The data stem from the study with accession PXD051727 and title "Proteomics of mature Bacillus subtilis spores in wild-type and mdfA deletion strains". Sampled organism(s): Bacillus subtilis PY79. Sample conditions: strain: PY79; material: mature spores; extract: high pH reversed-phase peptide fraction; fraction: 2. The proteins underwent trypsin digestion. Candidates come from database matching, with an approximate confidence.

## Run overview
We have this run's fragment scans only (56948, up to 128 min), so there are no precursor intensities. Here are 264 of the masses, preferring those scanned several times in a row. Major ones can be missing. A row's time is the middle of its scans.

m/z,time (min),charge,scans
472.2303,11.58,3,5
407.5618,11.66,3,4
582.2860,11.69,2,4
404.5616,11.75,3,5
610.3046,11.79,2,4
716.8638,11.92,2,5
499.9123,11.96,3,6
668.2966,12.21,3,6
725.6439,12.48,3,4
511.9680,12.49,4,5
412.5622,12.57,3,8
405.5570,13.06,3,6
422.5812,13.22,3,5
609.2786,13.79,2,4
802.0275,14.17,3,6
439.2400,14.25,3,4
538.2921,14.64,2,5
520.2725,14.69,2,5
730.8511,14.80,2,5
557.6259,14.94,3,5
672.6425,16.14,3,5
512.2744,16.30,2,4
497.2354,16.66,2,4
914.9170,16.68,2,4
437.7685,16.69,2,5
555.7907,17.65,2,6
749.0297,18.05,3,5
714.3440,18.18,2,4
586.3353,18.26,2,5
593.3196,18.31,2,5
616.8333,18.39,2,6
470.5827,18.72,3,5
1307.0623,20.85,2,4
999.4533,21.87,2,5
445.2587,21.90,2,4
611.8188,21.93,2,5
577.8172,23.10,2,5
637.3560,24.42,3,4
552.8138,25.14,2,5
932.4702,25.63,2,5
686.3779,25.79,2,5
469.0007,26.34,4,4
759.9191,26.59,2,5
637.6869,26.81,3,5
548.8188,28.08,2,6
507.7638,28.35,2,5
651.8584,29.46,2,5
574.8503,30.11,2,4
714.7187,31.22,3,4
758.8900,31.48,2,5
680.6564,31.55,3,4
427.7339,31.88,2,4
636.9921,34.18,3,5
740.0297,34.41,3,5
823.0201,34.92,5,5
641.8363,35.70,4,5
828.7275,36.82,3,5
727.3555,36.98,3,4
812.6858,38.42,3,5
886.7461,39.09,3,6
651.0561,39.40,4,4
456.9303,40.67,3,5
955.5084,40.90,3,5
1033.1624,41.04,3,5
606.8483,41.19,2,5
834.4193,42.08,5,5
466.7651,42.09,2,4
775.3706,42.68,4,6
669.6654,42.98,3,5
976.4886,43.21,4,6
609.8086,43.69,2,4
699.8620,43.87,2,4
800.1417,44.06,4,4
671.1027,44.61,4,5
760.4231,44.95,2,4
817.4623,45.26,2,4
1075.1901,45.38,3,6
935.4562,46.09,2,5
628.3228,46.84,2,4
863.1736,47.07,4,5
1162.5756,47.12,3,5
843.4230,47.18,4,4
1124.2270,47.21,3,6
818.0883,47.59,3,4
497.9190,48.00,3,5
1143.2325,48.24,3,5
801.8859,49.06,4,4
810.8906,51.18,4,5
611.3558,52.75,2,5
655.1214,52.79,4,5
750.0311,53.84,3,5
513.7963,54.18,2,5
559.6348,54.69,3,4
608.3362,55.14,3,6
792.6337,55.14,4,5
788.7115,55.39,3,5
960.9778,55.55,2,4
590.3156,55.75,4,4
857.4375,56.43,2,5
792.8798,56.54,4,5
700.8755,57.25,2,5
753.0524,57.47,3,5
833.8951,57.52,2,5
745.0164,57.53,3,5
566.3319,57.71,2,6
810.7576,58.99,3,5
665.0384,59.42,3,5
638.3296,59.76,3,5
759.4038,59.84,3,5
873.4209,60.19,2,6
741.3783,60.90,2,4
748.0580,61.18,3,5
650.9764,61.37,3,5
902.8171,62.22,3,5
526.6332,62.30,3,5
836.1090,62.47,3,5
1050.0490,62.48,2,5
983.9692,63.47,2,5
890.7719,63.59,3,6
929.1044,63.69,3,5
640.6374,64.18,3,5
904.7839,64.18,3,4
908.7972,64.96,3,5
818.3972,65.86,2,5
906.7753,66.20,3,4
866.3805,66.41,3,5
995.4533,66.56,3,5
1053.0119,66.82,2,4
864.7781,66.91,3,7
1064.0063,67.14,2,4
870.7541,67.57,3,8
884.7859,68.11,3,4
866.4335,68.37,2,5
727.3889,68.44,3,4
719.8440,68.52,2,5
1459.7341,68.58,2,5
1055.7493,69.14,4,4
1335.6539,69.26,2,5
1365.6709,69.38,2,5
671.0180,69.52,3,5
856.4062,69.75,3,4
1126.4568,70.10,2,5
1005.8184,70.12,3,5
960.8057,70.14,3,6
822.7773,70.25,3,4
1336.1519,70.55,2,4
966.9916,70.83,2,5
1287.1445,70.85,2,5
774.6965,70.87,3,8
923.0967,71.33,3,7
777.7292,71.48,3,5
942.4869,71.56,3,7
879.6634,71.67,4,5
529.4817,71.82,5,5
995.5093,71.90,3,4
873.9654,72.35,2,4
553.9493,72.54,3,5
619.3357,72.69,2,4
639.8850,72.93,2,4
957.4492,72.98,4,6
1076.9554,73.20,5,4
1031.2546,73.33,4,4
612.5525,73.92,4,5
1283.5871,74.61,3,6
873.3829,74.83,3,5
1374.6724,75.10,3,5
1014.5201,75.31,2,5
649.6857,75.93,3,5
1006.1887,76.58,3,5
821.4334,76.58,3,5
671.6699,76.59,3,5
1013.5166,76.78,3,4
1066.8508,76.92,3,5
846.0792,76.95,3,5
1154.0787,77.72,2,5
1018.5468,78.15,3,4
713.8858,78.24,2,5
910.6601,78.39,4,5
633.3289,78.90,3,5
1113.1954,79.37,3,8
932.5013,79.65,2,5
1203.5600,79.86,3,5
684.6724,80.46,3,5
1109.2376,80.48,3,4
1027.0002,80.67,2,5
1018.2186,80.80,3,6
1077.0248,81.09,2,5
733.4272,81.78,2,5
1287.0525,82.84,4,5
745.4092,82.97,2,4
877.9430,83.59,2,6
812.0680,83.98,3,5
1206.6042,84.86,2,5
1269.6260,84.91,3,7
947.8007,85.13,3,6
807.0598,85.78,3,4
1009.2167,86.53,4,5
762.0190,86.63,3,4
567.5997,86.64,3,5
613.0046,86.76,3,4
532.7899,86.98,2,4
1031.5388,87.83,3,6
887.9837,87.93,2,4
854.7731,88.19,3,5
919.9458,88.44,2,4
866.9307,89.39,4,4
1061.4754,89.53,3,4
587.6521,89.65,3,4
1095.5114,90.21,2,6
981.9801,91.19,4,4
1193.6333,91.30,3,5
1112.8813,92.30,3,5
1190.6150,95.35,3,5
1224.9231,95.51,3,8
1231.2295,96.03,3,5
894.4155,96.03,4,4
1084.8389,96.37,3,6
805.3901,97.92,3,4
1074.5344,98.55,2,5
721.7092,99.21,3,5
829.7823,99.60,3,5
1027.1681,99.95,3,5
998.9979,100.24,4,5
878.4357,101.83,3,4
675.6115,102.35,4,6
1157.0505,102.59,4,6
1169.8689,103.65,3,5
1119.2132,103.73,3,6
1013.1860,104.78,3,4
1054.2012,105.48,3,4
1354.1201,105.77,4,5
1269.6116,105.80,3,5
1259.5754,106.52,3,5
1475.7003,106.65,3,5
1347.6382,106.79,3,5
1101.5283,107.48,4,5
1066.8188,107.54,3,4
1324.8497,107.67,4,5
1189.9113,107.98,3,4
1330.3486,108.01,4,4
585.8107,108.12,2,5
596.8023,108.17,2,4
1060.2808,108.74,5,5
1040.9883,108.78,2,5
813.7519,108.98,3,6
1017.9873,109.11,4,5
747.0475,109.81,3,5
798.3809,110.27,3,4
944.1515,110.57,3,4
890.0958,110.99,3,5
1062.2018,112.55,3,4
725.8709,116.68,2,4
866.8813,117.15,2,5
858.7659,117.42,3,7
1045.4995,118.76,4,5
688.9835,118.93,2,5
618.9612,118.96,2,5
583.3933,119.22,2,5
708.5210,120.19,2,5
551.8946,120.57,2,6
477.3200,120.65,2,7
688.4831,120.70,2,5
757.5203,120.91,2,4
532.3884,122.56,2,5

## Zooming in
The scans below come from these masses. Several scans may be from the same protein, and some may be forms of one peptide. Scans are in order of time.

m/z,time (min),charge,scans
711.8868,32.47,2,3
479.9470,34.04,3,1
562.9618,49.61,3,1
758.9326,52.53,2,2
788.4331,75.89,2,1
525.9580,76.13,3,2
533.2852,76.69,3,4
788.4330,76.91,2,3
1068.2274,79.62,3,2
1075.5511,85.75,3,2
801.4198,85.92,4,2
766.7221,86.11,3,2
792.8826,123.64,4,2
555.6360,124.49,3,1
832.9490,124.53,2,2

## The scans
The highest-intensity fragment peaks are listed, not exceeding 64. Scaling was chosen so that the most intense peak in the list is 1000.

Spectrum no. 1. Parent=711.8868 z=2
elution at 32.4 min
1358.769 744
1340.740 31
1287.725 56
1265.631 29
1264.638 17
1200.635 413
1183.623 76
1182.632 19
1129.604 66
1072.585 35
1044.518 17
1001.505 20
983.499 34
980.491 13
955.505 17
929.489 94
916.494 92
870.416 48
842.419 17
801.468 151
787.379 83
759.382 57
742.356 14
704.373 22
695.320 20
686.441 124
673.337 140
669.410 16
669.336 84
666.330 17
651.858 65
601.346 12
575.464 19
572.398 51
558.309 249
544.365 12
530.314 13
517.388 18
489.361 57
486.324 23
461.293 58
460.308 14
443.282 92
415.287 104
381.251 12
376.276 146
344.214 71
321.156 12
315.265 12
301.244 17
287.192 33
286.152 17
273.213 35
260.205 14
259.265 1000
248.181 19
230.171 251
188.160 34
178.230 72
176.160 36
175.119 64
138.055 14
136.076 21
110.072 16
Peptide candidates:
- [TMT6plex]-GGVN[Deamidated]DNM[Oxidation]IK[TMT6plex]	99%
Source protein: Probable RNA-binding protein YqeI (yqeI, P54454)
Annotated peaks:
376.28  y1
489.36  y2
980.49  y6
287.19  b1
344.21  b2
443.28  b3
558.31  b4
673.34  b5
787.38  b6
572.40  y3-CH4SO
686.44  y4-CH4SO
801.47  y5-CH4SO
916.49  y6-CH4SO
1072.59  y8-CH4SO
870.42  b7-CH4SO
983.50  b8-CH4SO
415.29  a3
530.31  a4
759.38  a6
230.17  cleaved tag

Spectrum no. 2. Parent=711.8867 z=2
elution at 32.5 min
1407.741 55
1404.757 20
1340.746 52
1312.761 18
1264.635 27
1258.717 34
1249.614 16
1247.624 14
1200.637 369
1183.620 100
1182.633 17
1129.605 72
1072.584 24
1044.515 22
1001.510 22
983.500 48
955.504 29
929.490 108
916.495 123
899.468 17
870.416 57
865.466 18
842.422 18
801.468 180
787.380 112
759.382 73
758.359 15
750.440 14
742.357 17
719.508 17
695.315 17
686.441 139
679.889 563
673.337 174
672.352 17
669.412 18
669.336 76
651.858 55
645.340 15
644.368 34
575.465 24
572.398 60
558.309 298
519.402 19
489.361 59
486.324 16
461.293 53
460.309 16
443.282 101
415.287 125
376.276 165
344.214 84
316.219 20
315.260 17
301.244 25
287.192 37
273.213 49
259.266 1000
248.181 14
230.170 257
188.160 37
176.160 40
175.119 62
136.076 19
The same precursor as scan 1 and at about the same time. Shared peaks include that scan's b1, b2, b3, b4, b5, b6, y1 and y2.
Peptide candidates:
- [TMT6plex]-GGVN[Deamidated]DNM[Oxidation]IK[TMT6plex]	99%
Source protein: Probable RNA-binding protein YqeI (yqeI, P54454)
Annotated peaks:
376.28  y1
489.36  y2
750.44  y4
865.47  y5
287.19  b1
344.21  b2
443.28  b3
558.31  b4
673.34  b5
787.38  b6
572.40  y3-CH4SO
686.44  y4-CH4SO
801.47  y5-CH4SO
916.50  y6-CH4SO
1072.58  y8-CH4SO
870.42  b7-CH4SO
983.50  b8-CH4SO
316.22  a2
415.29  a3
645.34  a5
759.38  a6
679.89  precursor-CH4SO 2+
230.17  cleaved tag

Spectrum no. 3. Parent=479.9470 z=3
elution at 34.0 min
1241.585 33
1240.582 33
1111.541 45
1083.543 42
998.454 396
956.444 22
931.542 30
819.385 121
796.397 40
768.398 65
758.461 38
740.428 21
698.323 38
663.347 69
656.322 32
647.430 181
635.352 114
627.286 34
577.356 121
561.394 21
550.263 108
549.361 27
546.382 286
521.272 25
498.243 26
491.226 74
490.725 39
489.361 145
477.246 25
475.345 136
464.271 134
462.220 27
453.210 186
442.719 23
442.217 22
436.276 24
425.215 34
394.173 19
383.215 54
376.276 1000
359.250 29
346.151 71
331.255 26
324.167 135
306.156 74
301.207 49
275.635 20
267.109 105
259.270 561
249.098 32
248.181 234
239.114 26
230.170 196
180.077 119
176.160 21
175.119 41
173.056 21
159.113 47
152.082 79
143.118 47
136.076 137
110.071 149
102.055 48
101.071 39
Peptide candidates:
- SVHEPLQTGIK[TMT6plex]	99%
Source protein: ATP synthase subunit alpha (atpA, P37808)
Annotated peaks:
376.28  y1
489.36  y2
546.38  y3
647.43  y4
324.17  b3
453.21  b4
550.26  b5
275.64  b5 2+
663.35  b6
359.25  y1-NH3
758.46  y5-NH3
436.28  y6-NH3 2+
306.16  b3-H2O
159.11  a2
425.22  a4
635.35  a6
239.11  internal-HE-CO
249.10  internal-HE-H2O
267.11  internal-HE
477.25  internal-HEPL
101.07  Imm-Q
102.06  Imm-E
110.07  Imm-H
230.17  cleaved tag

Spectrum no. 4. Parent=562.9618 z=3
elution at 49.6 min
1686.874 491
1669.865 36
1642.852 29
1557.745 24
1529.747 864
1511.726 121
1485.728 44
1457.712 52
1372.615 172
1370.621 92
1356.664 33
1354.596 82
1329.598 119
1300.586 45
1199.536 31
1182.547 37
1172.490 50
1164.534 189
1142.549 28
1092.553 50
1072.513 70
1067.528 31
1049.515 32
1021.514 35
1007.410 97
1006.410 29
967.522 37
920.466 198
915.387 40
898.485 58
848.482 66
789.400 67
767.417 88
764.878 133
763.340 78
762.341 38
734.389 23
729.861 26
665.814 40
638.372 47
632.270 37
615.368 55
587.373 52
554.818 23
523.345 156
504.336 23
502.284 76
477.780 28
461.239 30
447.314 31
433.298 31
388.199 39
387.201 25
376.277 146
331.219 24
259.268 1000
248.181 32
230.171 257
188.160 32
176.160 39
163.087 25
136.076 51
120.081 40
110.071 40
Peptide candidates:
- [TMT6plex]-TGNLPADEDFK[TMT6plex] + a sodium ion in place of a proton (+21.982 Da) (site open)	90%
Source protein: ATP synthase subunit alpha (atpA, P37808)
Annotated peaks:
376.28  y1
523.35  y2
638.37  y3
767.42  y4
1072.51  y7
1356.66  y10
331.22  b1
502.28  b3
615.37  b4
920.47  b7
1049.52  b8
1164.53  b9
587.37  a4
1021.51  a8
1686.87  precursor
120.08  Imm-F
230.17  cleaved tag

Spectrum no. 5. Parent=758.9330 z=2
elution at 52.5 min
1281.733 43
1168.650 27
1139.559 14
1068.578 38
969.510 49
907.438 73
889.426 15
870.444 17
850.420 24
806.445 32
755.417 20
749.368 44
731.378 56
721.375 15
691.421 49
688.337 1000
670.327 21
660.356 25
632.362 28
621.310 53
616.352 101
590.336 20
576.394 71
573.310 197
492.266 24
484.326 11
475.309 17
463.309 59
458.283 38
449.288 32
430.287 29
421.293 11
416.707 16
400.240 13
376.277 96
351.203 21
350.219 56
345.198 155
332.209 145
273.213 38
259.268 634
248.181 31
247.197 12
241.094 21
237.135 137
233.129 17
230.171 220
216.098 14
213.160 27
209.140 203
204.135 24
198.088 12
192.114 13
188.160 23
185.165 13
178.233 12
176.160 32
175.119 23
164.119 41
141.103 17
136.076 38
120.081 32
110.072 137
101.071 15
Peptide candidates:
- HVLVVYDDLSK[TMT6plex]	99%
Source protein: ATP synthase subunit alpha (atpA, P37808)
Annotated peaks:
376.28  y1
463.31  y2
576.39  y3
691.42  y4
806.45  y5
969.51  y6
1068.58  y7
237.14  b2
350.22  b3
449.29  b4
632.36  y9-NH3 2+
332.21  b3-H2O
209.14  a2
421.29  a4
110.07  Imm-H
136.08  Imm-Y
230.17  cleaved tag

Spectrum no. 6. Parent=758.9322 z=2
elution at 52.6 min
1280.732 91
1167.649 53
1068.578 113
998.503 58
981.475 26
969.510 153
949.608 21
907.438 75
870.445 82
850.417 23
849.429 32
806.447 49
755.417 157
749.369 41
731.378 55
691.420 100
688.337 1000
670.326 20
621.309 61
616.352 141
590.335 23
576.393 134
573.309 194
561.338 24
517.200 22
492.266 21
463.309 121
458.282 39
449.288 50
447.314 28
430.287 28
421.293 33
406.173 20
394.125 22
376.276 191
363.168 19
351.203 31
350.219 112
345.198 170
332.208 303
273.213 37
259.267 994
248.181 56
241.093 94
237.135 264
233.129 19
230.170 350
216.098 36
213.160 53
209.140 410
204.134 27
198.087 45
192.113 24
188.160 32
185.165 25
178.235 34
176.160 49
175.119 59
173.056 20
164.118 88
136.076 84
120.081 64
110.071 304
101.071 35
The same precursor as scan 5 and at about the same time. Shared peaks include scan 5's b4, y1, y2, y3, y4, y5, y6 and y7.
Peptide candidates:
- HVLVVYDDLSK[TMT6plex]	99%
Source protein: ATP synthase subunit alpha (atpA, P37808)
Annotated peaks:
376.28  y1
463.31  y2
576.39  y3
691.42  y4
806.45  y5
969.51  y6
1068.58  y7
1167.65  y8
1280.73  y9
237.14  b2
350.22  b3
449.29  b4
332.21  b3-H2O
209.14  a2
421.29  a4
394.13  internal-YDD
110.07  Imm-H
136.08  Imm-Y
230.17  cleaved tag

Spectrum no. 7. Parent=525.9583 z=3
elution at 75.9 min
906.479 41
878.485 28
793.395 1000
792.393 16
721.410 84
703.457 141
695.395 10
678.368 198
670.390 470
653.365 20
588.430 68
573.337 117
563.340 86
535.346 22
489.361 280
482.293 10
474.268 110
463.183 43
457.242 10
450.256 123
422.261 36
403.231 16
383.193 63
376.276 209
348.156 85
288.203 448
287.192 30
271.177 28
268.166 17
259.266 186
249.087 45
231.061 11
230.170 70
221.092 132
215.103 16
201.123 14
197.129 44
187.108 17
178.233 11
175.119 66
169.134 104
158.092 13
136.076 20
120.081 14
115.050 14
Peptide candidates:
- [TMT6plex]-GYLDDIPVADIR	99%
Source protein: ATP synthase subunit alpha (atpA, P37808)
Annotated peaks:
175.12  y1
288.20  y2
403.23  y3
474.27  y4
573.34  y5
670.39  y6
287.19  b1
450.26  b2
563.34  b3
678.37  b4
793.40  b5
906.48  b6
158.09  y1-NH3
271.18  y2-NH3
457.24  y4-NH3
653.37  y6-NH3
422.26  a2
535.35  a3
878.49  a6
169.13  internal-PV-CO
197.13  internal-PV
231.06  internal-DD
268.17  internal-PVA
383.19  internal-PVAD
136.08  Imm-Y
230.17  cleaved tag

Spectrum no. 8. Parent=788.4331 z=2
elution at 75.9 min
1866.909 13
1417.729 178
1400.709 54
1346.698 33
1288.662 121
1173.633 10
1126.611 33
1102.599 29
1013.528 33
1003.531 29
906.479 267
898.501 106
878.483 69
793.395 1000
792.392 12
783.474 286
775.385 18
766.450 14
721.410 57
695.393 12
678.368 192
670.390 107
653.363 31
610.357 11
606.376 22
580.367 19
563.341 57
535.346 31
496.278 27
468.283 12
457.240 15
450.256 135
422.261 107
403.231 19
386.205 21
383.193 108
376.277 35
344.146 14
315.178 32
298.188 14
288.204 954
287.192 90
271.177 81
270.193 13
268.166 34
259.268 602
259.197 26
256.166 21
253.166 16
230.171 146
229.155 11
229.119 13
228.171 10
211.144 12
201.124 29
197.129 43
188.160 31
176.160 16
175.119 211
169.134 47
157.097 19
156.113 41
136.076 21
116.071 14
Same neutral mass as scan 7, at another charge and at about the same time. Shared peaks include that scan's b3, b4, b5, b6, y1, y2, y3 and y6.
Peptide candidates:
- [TMT6plex]-GYLDDIPVADIR	99%
Source protein: ATP synthase subunit alpha (atpA, P37808)
Annotated peaks:
175.12  y1
288.20  y2
403.23  y3
670.39  y6
783.47  y7
898.50  y8
1013.53  y9
1126.61  y10
287.19  b1
450.26  b2
563.34  b3
678.37  b4
793.40  b5
906.48  b6
1003.53  b7
1102.60  b8
1173.63  b9
1288.66  b10
270.19  y2-H2O
271.18  y2-NH3
386.21  y3-NH3
457.24  y4-NH3
653.36  y6-NH3
766.45  y7-NH3
775.39  b5-H2O
259.20  a1
422.26  a2
535.35  a3
878.48  a6
169.13  internal-PV-CO
197.13  internal-PV
201.12  internal-LD-CO
211.14  internal-IP
229.12  internal-LD
268.17  internal-PVA
344.15  internal-LDD
383.19  internal-PVAD
496.28  internal-PVADI
136.08  Imm-Y
230.17  cleaved tag

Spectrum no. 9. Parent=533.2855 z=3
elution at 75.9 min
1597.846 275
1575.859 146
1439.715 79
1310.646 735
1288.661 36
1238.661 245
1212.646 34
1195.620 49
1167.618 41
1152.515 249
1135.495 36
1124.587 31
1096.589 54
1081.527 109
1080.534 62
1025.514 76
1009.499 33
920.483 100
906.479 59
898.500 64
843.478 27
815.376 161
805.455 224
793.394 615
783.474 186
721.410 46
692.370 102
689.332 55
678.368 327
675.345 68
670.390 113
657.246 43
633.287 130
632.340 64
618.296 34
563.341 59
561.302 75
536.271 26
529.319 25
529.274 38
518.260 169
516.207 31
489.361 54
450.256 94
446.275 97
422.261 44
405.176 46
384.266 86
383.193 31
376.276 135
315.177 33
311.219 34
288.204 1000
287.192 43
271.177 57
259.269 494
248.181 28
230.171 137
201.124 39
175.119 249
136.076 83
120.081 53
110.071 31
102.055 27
Compared with scan 7, this peptide measures about 21.98 Da heavier. Shared peaks include scan 7's b1, b2, b3, b4, y1, y2 and y6. Moved by the same mass: that scan's b5 to 815.38.
Peptide candidates:
- [TMT6plex]-GYLDDIPVADIR, carrying a sodium ion in place of a proton (+21.982 Da) at an undetermined site	90%
Source protein: ATP synthase subunit alpha (atpA, P37808)
Annotated peaks:
175.12  y1
288.20  y2
670.39  y6
783.47  y7
920.48  y8
518.26  y9 2+
287.19  b1
450.26  b2
563.34  b3
678.37  b4
815.38  b5
1025.51  b7
1124.59  b8
1195.62  b9
1310.65  b10
271.18  y2-NH3
422.26  a2
1096.59  a8
1167.62  a9
1597.85  precursor
383.19  internal-PVAD
136.08  Imm-Y
230.17  cleaved tag

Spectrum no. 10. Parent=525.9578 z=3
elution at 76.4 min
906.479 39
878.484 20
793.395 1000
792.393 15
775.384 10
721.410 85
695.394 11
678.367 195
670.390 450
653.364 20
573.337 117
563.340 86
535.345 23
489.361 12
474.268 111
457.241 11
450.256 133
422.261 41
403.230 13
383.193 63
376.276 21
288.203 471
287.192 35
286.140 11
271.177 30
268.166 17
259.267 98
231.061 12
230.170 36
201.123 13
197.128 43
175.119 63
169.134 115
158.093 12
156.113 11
Same neutral mass as scan 8, at another charge and at about the same time. Shared peaks include scan 8's b3, b4, b5, b6, y1, y2, y3 and y6.
Peptide candidates:
- [TMT6plex]-GYLDDIPVADIR	99%
Source protein: ATP synthase subunit alpha (atpA, P37808)
Annotated peaks:
175.12  y1
288.20  y2
403.23  y3
474.27  y4
573.34  y5
670.39  y6
287.19  b1
450.26  b2
563.34  b3
678.37  b4
793.40  b5
906.48  b6
158.09  y1-NH3
271.18  y2-NH3
457.24  y4-NH3
653.36  y6-NH3
775.38  b5-H2O
422.26  a2
535.35  a3
878.48  a6
169.13  internal-PV-CO
197.13  internal-PV
231.06  internal-DD
268.17  internal-PVA
286.14  internal-VAD
383.19  internal-PVAD
230.17  cleaved tag

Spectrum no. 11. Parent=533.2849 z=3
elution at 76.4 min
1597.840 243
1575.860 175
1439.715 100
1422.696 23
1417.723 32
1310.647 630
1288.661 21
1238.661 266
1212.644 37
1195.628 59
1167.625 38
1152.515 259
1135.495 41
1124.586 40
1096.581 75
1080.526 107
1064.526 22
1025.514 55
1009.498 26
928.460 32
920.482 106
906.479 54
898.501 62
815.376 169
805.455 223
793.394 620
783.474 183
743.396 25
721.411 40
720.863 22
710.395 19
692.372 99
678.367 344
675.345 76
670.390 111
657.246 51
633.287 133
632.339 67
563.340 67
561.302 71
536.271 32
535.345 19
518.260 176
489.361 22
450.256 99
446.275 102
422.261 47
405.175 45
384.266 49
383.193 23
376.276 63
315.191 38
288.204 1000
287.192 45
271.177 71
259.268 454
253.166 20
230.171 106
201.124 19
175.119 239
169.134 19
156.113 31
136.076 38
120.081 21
The same precursor as scan 9. Recurring here: scan 9's b9, b10, y1, y2, y6, y7, y8 and y9 2+.
Peptide candidates:
- [TMT6plex]-GYLDDIPVADIR, carrying a sodium ion in place of a proton (+21.982 Da) at an undetermined site	90%
Source protein: ATP synthase subunit alpha (atpA, P37808)
Annotated peaks:
175.12  y1
288.20  y2
670.39  y6
783.47  y7
920.48  y8
518.26  y9 2+
287.19  b1
450.26  b2
563.34  b3
678.37  b4
815.38  b5
928.46  b6
1025.51  b7
1124.59  b8
1195.63  b9
1310.65  b10
271.18  y2-NH3
422.26  a2
535.35  a3
1096.58  a8
1167.63  a9
1597.84  precursor
383.19  internal-PVAD
136.08  Imm-Y
230.17  cleaved tag

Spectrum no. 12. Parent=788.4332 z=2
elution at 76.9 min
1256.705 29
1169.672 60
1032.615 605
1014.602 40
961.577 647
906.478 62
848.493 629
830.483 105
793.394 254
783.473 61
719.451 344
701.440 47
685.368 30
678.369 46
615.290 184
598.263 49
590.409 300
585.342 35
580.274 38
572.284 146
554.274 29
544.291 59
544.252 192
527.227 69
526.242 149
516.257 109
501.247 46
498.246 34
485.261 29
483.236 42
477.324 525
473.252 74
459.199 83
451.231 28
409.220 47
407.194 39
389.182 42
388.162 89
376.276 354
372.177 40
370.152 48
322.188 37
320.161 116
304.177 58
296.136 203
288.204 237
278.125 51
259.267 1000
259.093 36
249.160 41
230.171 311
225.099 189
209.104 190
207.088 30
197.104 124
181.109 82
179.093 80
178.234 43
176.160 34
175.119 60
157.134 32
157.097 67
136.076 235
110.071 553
Same precursor as scan 8. Recurring here: that scan's b4, b5, b6, y1, y2 and y7.
Peptide candidates:
- [TMT6plex]-GYLDDIPVADIR	90%
Source protein: ATP synthase subunit alpha (atpA, P37808)
Annotated peaks:
175.12  y1
288.20  y2
783.47  y7
678.37  b4
793.39  b5
906.48  b6
136.08  Imm-Y
230.17  cleaved tag

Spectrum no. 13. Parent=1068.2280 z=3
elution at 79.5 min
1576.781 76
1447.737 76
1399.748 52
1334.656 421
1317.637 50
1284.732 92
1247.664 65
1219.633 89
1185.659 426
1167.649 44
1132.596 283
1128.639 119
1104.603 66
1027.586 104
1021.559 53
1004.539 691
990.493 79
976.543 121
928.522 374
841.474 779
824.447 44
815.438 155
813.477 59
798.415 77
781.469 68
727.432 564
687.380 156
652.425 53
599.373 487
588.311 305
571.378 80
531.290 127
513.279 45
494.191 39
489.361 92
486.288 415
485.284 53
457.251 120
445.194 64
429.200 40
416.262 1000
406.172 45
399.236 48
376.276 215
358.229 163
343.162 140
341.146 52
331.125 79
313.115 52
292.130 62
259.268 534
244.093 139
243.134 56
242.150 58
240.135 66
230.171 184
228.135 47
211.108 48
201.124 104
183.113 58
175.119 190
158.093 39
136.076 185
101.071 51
Peptide candidates:
- [TMT6plex]-QQIQNYQSDIEVQDVGTVIQVGDGIAR	99%
Source protein: ATP synthase subunit alpha (atpA, P37808)
Annotated peaks:
175.12  y1
416.26  y4
531.29  y5
588.31  y6
687.38  y7
815.44  y8
928.52  y9
1027.59  y10
1128.64  y11
1185.66  y12
1284.73  y13
1399.75  y14
358.23  b1
486.29  b2
599.37  b3
727.43  b4
841.47  b5
1004.54  b6
1132.60  b7
1219.63  b8
1334.66  b9
1447.74  b10
1576.78  b11
158.09  y1-NH3
399.24  y4-NH3
513.28  y5-H2O
798.42  y8-NH3
1167.65  y12-H2O
824.45  b5-NH3
1317.64  b9-NH3
571.38  a3
813.48  a5
976.54  a6
1104.60  a7
183.11  internal-TV-H2O
201.12  internal-TV
228.14  internal-VQ
242.15  internal-QI
243.13  internal-IE
244.09  internal-QD
292.13  internal-YQ
313.12  internal-QSD-H2O
331.13  internal-QSD
343.16  internal-VQD
406.17  internal-QNY
445.19  internal-SDIE
494.19  internal-YQSD
101.07  Imm-Q
136.08  Imm-Y
230.17  cleaved tag

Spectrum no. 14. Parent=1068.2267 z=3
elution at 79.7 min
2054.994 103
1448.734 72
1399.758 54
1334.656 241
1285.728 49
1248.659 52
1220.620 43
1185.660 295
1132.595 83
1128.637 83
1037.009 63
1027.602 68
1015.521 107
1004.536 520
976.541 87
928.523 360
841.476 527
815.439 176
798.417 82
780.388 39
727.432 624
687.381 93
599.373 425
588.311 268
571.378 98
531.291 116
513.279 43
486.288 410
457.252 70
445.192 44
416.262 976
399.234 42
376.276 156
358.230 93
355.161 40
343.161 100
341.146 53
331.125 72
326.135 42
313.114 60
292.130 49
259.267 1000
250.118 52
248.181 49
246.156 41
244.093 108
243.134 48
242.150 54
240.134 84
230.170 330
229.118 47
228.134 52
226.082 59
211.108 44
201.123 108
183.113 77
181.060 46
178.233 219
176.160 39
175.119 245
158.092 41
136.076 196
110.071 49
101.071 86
Same precursor as scan 13 and at about the same time. The peaks in common include that scan's y5, y6, y7, y8, y9, y11, y12 and y14.
Peptide candidates:
- [TMT6plex]-QQIQNYQSDIEVQDVGTVIQVGDGIAR	99%
Source protein: ATP synthase subunit alpha (atpA, P37808)
Annotated peaks:
175.12  y1
246.16  y2
416.26  y4
531.29  y5
588.31  y6
687.38  y7
815.44  y8
928.52  y9
1128.64  y11
1185.66  y12
1399.76  y14
358.23  b1
486.29  b2
599.37  b3
727.43  b4
841.48  b5
1004.54  b6
1132.60  b7
1334.66  b9
158.09  y1-NH3
399.23  y4-NH3
513.28  y5-H2O
798.42  y8-NH3
571.38  a3
976.54  a6
183.11  internal-TV-H2O
201.12  internal-TV
228.13  internal-VQ
229.12  internal-DI
242.15  internal-QI
243.13  internal-IE
244.09  internal-QD
292.13  internal-YQ
313.11  internal-QSD-H2O
331.13  internal-QSD
343.16  internal-VQD
445.19  internal-SDIE
101.07  Imm-Q
136.08  Imm-Y
230.17  cleaved tag

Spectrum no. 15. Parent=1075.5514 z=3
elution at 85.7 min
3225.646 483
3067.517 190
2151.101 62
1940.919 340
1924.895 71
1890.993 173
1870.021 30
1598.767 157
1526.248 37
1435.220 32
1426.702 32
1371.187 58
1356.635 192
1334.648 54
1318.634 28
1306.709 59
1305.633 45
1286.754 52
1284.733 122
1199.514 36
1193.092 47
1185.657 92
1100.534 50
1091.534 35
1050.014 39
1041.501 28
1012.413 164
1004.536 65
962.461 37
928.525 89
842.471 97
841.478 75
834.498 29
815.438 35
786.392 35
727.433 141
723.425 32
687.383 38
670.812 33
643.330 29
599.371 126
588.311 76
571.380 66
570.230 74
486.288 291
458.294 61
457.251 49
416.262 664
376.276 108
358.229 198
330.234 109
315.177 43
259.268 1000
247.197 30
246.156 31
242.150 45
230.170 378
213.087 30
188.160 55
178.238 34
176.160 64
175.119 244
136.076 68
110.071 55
Compared with scan 13, this peptide measures about 21.97 Da heavier. Recurring here: that scan's y1, y4, y6, y7, y8, y9, y12 and y13. Moved by the same mass: scan 13's b11 to 1598.77.
Peptide candidates:
- [TMT6plex]-QQIQNYQSDIEVQDVGTVIQVGDGIAR + a sodium ion in place of a proton (+21.982 Da) (site open)	90%
Source protein: ATP synthase subunit alpha (atpA, P37808)
Annotated peaks:
175.12  y1
246.16  y2
416.26  y4
588.31  y6
687.38  y7
815.44  y8
928.53  y9
1185.66  y12
1284.73  y13
1890.99  y18
358.23  b1
486.29  b2
599.37  b3
727.43  b4
841.48  b5
1004.54  b6
1334.65  b9
1598.77  b11
1940.92  b14
330.23  a1
458.29  a2
571.38  a3
242.15  internal-QI
136.08  Imm-Y
230.17  cleaved tag

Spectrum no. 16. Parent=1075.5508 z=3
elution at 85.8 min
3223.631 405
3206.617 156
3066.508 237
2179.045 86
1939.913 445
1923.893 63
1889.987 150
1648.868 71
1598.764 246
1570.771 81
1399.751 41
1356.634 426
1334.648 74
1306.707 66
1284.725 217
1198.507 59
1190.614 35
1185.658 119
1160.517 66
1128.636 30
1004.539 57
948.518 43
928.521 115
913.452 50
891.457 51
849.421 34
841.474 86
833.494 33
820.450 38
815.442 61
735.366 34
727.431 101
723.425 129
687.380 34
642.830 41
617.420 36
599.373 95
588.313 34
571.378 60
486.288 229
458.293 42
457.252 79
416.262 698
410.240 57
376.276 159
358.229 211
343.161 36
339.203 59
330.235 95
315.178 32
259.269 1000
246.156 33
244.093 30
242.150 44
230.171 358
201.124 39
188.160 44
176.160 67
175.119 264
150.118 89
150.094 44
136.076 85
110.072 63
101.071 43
The same precursor as scan 15 and at about the same time. A modification may sit on another residue here, which would move the fragments between the two sites. Recurring here: scan 15's y2, y4, y6, y7, y8, y9, y12 and y13.
Peptide candidates:
- [TMT6plex]-QQIQNYQSDIEVQDVGTVIQVGDGIAR, carrying a sodium ion in place of a proton (+21.982 Da) at an undetermined site	90%
Source protein: ATP synthase subunit alpha (atpA, P37808)
Annotated peaks:
175.12  y1
246.16  y2
416.26  y4
588.31  y6
687.38  y7
815.44  y8
928.52  y9
1128.64  y11
1185.66  y12
1284.73  y13
1399.75  y14
358.23  b1
486.29  b2
599.37  b3
727.43  b4
841.47  b5
1004.54  b6
1356.63  b9
1598.76  b11
1923.89  b14-NH3
330.24  a1
458.29  a2
571.38  a3
1570.77  a11
201.12  internal-TV
242.15  internal-QI
244.09  internal-QD
343.16  internal-VQD
101.07  Imm-Q
136.08  Imm-Y
230.17  cleaved tag

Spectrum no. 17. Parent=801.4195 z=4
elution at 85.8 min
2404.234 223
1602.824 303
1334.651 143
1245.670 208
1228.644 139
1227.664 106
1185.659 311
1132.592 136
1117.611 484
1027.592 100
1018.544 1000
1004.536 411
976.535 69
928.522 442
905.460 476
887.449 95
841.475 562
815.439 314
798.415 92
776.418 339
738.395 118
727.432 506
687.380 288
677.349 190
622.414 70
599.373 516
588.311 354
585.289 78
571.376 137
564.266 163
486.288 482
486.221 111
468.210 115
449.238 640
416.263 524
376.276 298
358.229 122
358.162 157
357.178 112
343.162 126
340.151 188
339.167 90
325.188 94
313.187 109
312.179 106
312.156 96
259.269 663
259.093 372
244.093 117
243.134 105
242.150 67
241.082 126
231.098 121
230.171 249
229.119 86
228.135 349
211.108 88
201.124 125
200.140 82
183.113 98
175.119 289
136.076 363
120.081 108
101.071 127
The same neutral mass as scan 14, in a different charge state, but 6 min later. Shared peaks include scan 14's b9, y1, y4, y6, y7, y8, y9 and y12.
Peptide candidates:
- [TMT6plex]-QQIQNYQSDIEVQDVGTVIQVGDGIAR	99%
Source protein: ATP synthase subunit alpha (atpA, P37808)
Annotated peaks:
175.12  y1
416.26  y4
588.31  y6
687.38  y7
815.44  y8
928.52  y9
1027.59  y10
1185.66  y12
358.23  b1
486.29  b2
599.37  b3
727.43  b4
841.48  b5
1004.54  b6
1132.59  b7
1334.65  b9
798.42  y8-NH3
571.38  a3
242.15  internal-GIA
339.17  internal-EVQ-H2O
340.15  internal-DIE-H2O
343.16  internal-VQD
357.18  internal-EVQ
358.16  internal-DIE
101.07  Imm-Q
136.08  Imm-Y
230.17  cleaved tag

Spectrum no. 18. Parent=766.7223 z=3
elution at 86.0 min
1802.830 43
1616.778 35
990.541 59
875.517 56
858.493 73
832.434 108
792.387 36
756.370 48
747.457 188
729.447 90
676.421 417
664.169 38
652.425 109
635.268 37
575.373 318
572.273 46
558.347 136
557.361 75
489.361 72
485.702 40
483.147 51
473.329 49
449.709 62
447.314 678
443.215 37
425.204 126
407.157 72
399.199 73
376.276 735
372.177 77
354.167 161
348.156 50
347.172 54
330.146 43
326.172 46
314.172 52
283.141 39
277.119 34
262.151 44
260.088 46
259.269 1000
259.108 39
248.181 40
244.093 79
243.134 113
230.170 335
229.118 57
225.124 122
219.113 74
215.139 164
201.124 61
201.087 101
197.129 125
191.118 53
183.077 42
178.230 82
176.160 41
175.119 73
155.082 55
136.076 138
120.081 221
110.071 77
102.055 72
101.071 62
Peptide candidates:
- ELEAFAQFGSDLDQATQAK[TMT6plex]	99%
Source protein: ATP synthase subunit alpha (atpA, P37808)
Annotated peaks:
376.28  y1
447.31  y2
575.37  y3
676.42  y4
747.46  y5
875.52  y6
990.54  y7
243.13  b2
372.18  b3
443.22  b4
557.36  y3-H2O
558.35  y3-NH3
729.45  y5-H2O
858.49  y6-NH3
225.12  b2-H2O
354.17  b3-H2O
425.20  b4-H2O
572.27  b5-H2O
102.06  a1
215.14  a2
183.08  internal-EA-H2O
191.12  internal-AF-CO
201.09  internal-EA
201.12  internal-DL-CO
219.11  internal-AF
229.12  internal-DL
244.09  internal-DQ
260.09  internal-GSD
314.17  internal-LEA
330.15  internal-EAF-H2O
347.17  internal-FAQ
348.16  internal-EAF
407.16  internal-FGSD
101.07  Imm-Q
120.08  Imm-F
230.17  cleaved tag

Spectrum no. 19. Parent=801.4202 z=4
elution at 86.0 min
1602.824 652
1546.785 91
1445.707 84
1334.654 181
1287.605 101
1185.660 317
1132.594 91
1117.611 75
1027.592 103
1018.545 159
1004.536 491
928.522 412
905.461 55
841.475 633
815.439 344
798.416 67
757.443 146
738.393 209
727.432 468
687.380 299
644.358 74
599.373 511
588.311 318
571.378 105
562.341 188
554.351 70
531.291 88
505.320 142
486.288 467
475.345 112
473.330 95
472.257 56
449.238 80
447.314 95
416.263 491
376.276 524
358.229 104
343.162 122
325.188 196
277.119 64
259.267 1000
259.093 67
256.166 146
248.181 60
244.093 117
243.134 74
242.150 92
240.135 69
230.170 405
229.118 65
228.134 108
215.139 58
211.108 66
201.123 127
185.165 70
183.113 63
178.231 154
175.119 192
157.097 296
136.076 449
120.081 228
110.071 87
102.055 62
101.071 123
The same precursor as scan 17 and at about the same time. The peaks in common include scan 17's y1, y4, y6, y7, y8, y9, y10 and y12.
Peptide candidates:
- [TMT6plex]-QQIQNYQSDIEVQDVGTVIQVGDGIAR	99%
Source protein: ATP synthase subunit alpha (atpA, P37808)
Annotated peaks:
175.12  y1
416.26  y4
531.29  y5
588.31  y6
687.38  y7
815.44  y8
928.52  y9
1027.59  y10
1185.66  y12
358.23  b1
486.29  b2
599.37  b3
727.43  b4
841.48  b5
1004.54  b6
1132.59  b7
1334.65  b9
798.42  y8-NH3
571.38  a3
157.10  internal-VG
183.11  internal-TV-H2O
201.12  internal-TV
215.14  internal-IE-CO
228.13  internal-VQ
229.12  internal-DI
242.15  internal-QI
243.13  internal-IE
244.09  internal-QD
343.16  internal-VQD
101.07  Imm-Q
102.06  Imm-E
136.08  Imm-Y
230.17  cleaved tag

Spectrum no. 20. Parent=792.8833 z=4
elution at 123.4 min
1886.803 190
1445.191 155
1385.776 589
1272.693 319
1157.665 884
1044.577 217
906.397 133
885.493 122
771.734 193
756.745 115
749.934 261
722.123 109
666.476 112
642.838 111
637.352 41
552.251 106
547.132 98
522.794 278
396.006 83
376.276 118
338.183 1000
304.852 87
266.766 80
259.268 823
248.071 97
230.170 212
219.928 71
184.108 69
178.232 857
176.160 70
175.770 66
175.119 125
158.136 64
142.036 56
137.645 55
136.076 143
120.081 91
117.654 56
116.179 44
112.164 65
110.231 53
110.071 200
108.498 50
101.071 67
Peptide candidates: no peptide assigned

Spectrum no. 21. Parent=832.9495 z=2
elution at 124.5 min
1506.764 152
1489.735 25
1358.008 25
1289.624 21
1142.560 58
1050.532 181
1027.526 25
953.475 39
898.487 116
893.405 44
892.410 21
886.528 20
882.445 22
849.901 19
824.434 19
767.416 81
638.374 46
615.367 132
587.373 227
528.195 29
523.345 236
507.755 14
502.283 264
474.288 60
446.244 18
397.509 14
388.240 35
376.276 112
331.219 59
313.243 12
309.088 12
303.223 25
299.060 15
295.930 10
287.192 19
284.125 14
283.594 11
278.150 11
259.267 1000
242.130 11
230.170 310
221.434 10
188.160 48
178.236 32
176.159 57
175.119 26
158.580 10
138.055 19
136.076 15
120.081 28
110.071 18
Relative to scan 4, this peptide measures about 21.98 Da lighter. Recurring here: scan 4's b1, b3, b4, y1, y2, y3 and y4. Shifted by that mass: that scan's b7 to 898.49, b8 to 1027.53, b9 to 1142.56, y7 to 1050.53.
Peptide candidates:
- [TMT6plex]-TGNLPADEDFK[TMT6plex]	99%
Source protein: ATP synthase subunit alpha (atpA, P37808)
Annotated peaks:
376.28  y1
523.35  y2
638.37  y3
767.42  y4
882.45  y5
953.48  y6
1050.53  y7
331.22  b1
388.24  b2
502.28  b3
615.37  b4
898.49  b7
1027.53  b8
1142.56  b9
1289.62  b10
303.22  a1
474.29  a3
587.37  a4
824.43  precursor-NH3 2+
284.13  internal-PAD
528.20  internal-PADED
120.08  Imm-F
230.17  cleaved tag

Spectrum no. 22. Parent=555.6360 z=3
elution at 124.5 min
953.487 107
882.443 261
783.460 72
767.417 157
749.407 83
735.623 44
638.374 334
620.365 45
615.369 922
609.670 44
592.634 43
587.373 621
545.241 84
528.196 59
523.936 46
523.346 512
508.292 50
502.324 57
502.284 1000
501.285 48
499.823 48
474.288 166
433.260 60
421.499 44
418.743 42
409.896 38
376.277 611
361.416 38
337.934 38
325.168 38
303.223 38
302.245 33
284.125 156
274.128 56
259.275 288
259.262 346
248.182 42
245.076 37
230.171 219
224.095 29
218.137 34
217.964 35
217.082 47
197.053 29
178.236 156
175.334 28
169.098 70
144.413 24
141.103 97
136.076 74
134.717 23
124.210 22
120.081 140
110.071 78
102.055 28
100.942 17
The same neutral mass as scan 21, in a different charge state and at about the same time. The peaks in common include scan 21's b3, b4, y1, y2, y3, y4, y5 and y6.
Peptide candidates:
- [TMT6plex]-TGNLPADEDFK[TMT6plex]	99%
Source protein: ATP synthase subunit alpha (atpA, P37808)
Annotated peaks:
376.28  y1
523.35  y2
638.37  y3
767.42  y4
882.44  y5
953.49  y6
502.28  b3
615.37  b4
783.46  b6
620.37  y3-H2O
749.41  y4-H2O
303.22  a1
474.29  a3
587.37  a4
141.10  internal-PA-CO
169.10  internal-PA
217.08  internal-DE-CO
245.08  internal-DE
284.13  internal-PAD
528.20  internal-PADED
102.06  Imm-E
120.08  Imm-F
230.17  cleaved tag

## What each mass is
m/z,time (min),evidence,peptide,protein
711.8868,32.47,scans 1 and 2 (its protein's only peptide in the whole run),[TMT6plex]-GGVN[Deamidated]DNM[Oxidation]IK[TMT6plex],yqeI (rests on one peptide)
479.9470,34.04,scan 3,SVHEPLQTGIK[TMT6plex],atpA
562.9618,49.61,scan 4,[TMT6plex]-TGNLPADEDFK[TMT6plex] with a sodium ion in place of a proton (+21.982 Da); the site is not settled,atpA
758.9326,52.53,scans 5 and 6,HVLVVYDDLSK[TMT6plex],atpA
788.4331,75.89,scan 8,[TMT6plex]-GYLDDIPVADIR,atpA
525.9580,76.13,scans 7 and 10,[TMT6plex]-GYLDDIPVADIR,atpA
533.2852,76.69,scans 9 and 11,[TMT6plex]-GYLDDIPVADIR with a sodium ion in place of a proton (+21.982 Da) (unlocalised),atpA
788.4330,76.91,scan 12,[TMT6plex]-GYLDDIPVADIR,atpA
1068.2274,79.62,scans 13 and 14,[TMT6plex]-QQIQNYQSDIEVQDVGTVIQVGDGIAR,atpA
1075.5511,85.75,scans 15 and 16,"[TMT6plex]-QQIQNYQSDIEVQDVGTVIQVGDGIAR and a sodium ion in place of a proton (+21.982 Da), position not fixed by the fragments",atpA
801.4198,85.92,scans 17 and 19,[TMT6plex]-QQIQNYQSDIEVQDVGTVIQVGDGIAR,atpA
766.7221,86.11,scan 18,ELEAFAQFGSDLDQATQAK[TMT6plex],atpA
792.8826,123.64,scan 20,unknown,-
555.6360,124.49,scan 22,[TMT6plex]-TGNLPADEDFK[TMT6plex],atpA
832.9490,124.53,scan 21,[TMT6plex]-TGNLPADEDFK[TMT6plex],atpA

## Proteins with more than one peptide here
- Scans 3, 4, 5, 6, 7, 8, 9, 10, 11, 12, 13, 14, 15, 16, 17, 18, 19, 21 and 22: 6 peptides of ATP synthase subunit alpha (atpA, P37808). These scans cover residues 14-40, 141-151, 255-265, 391-409, 443-454 and 478-488 of its 502 residues.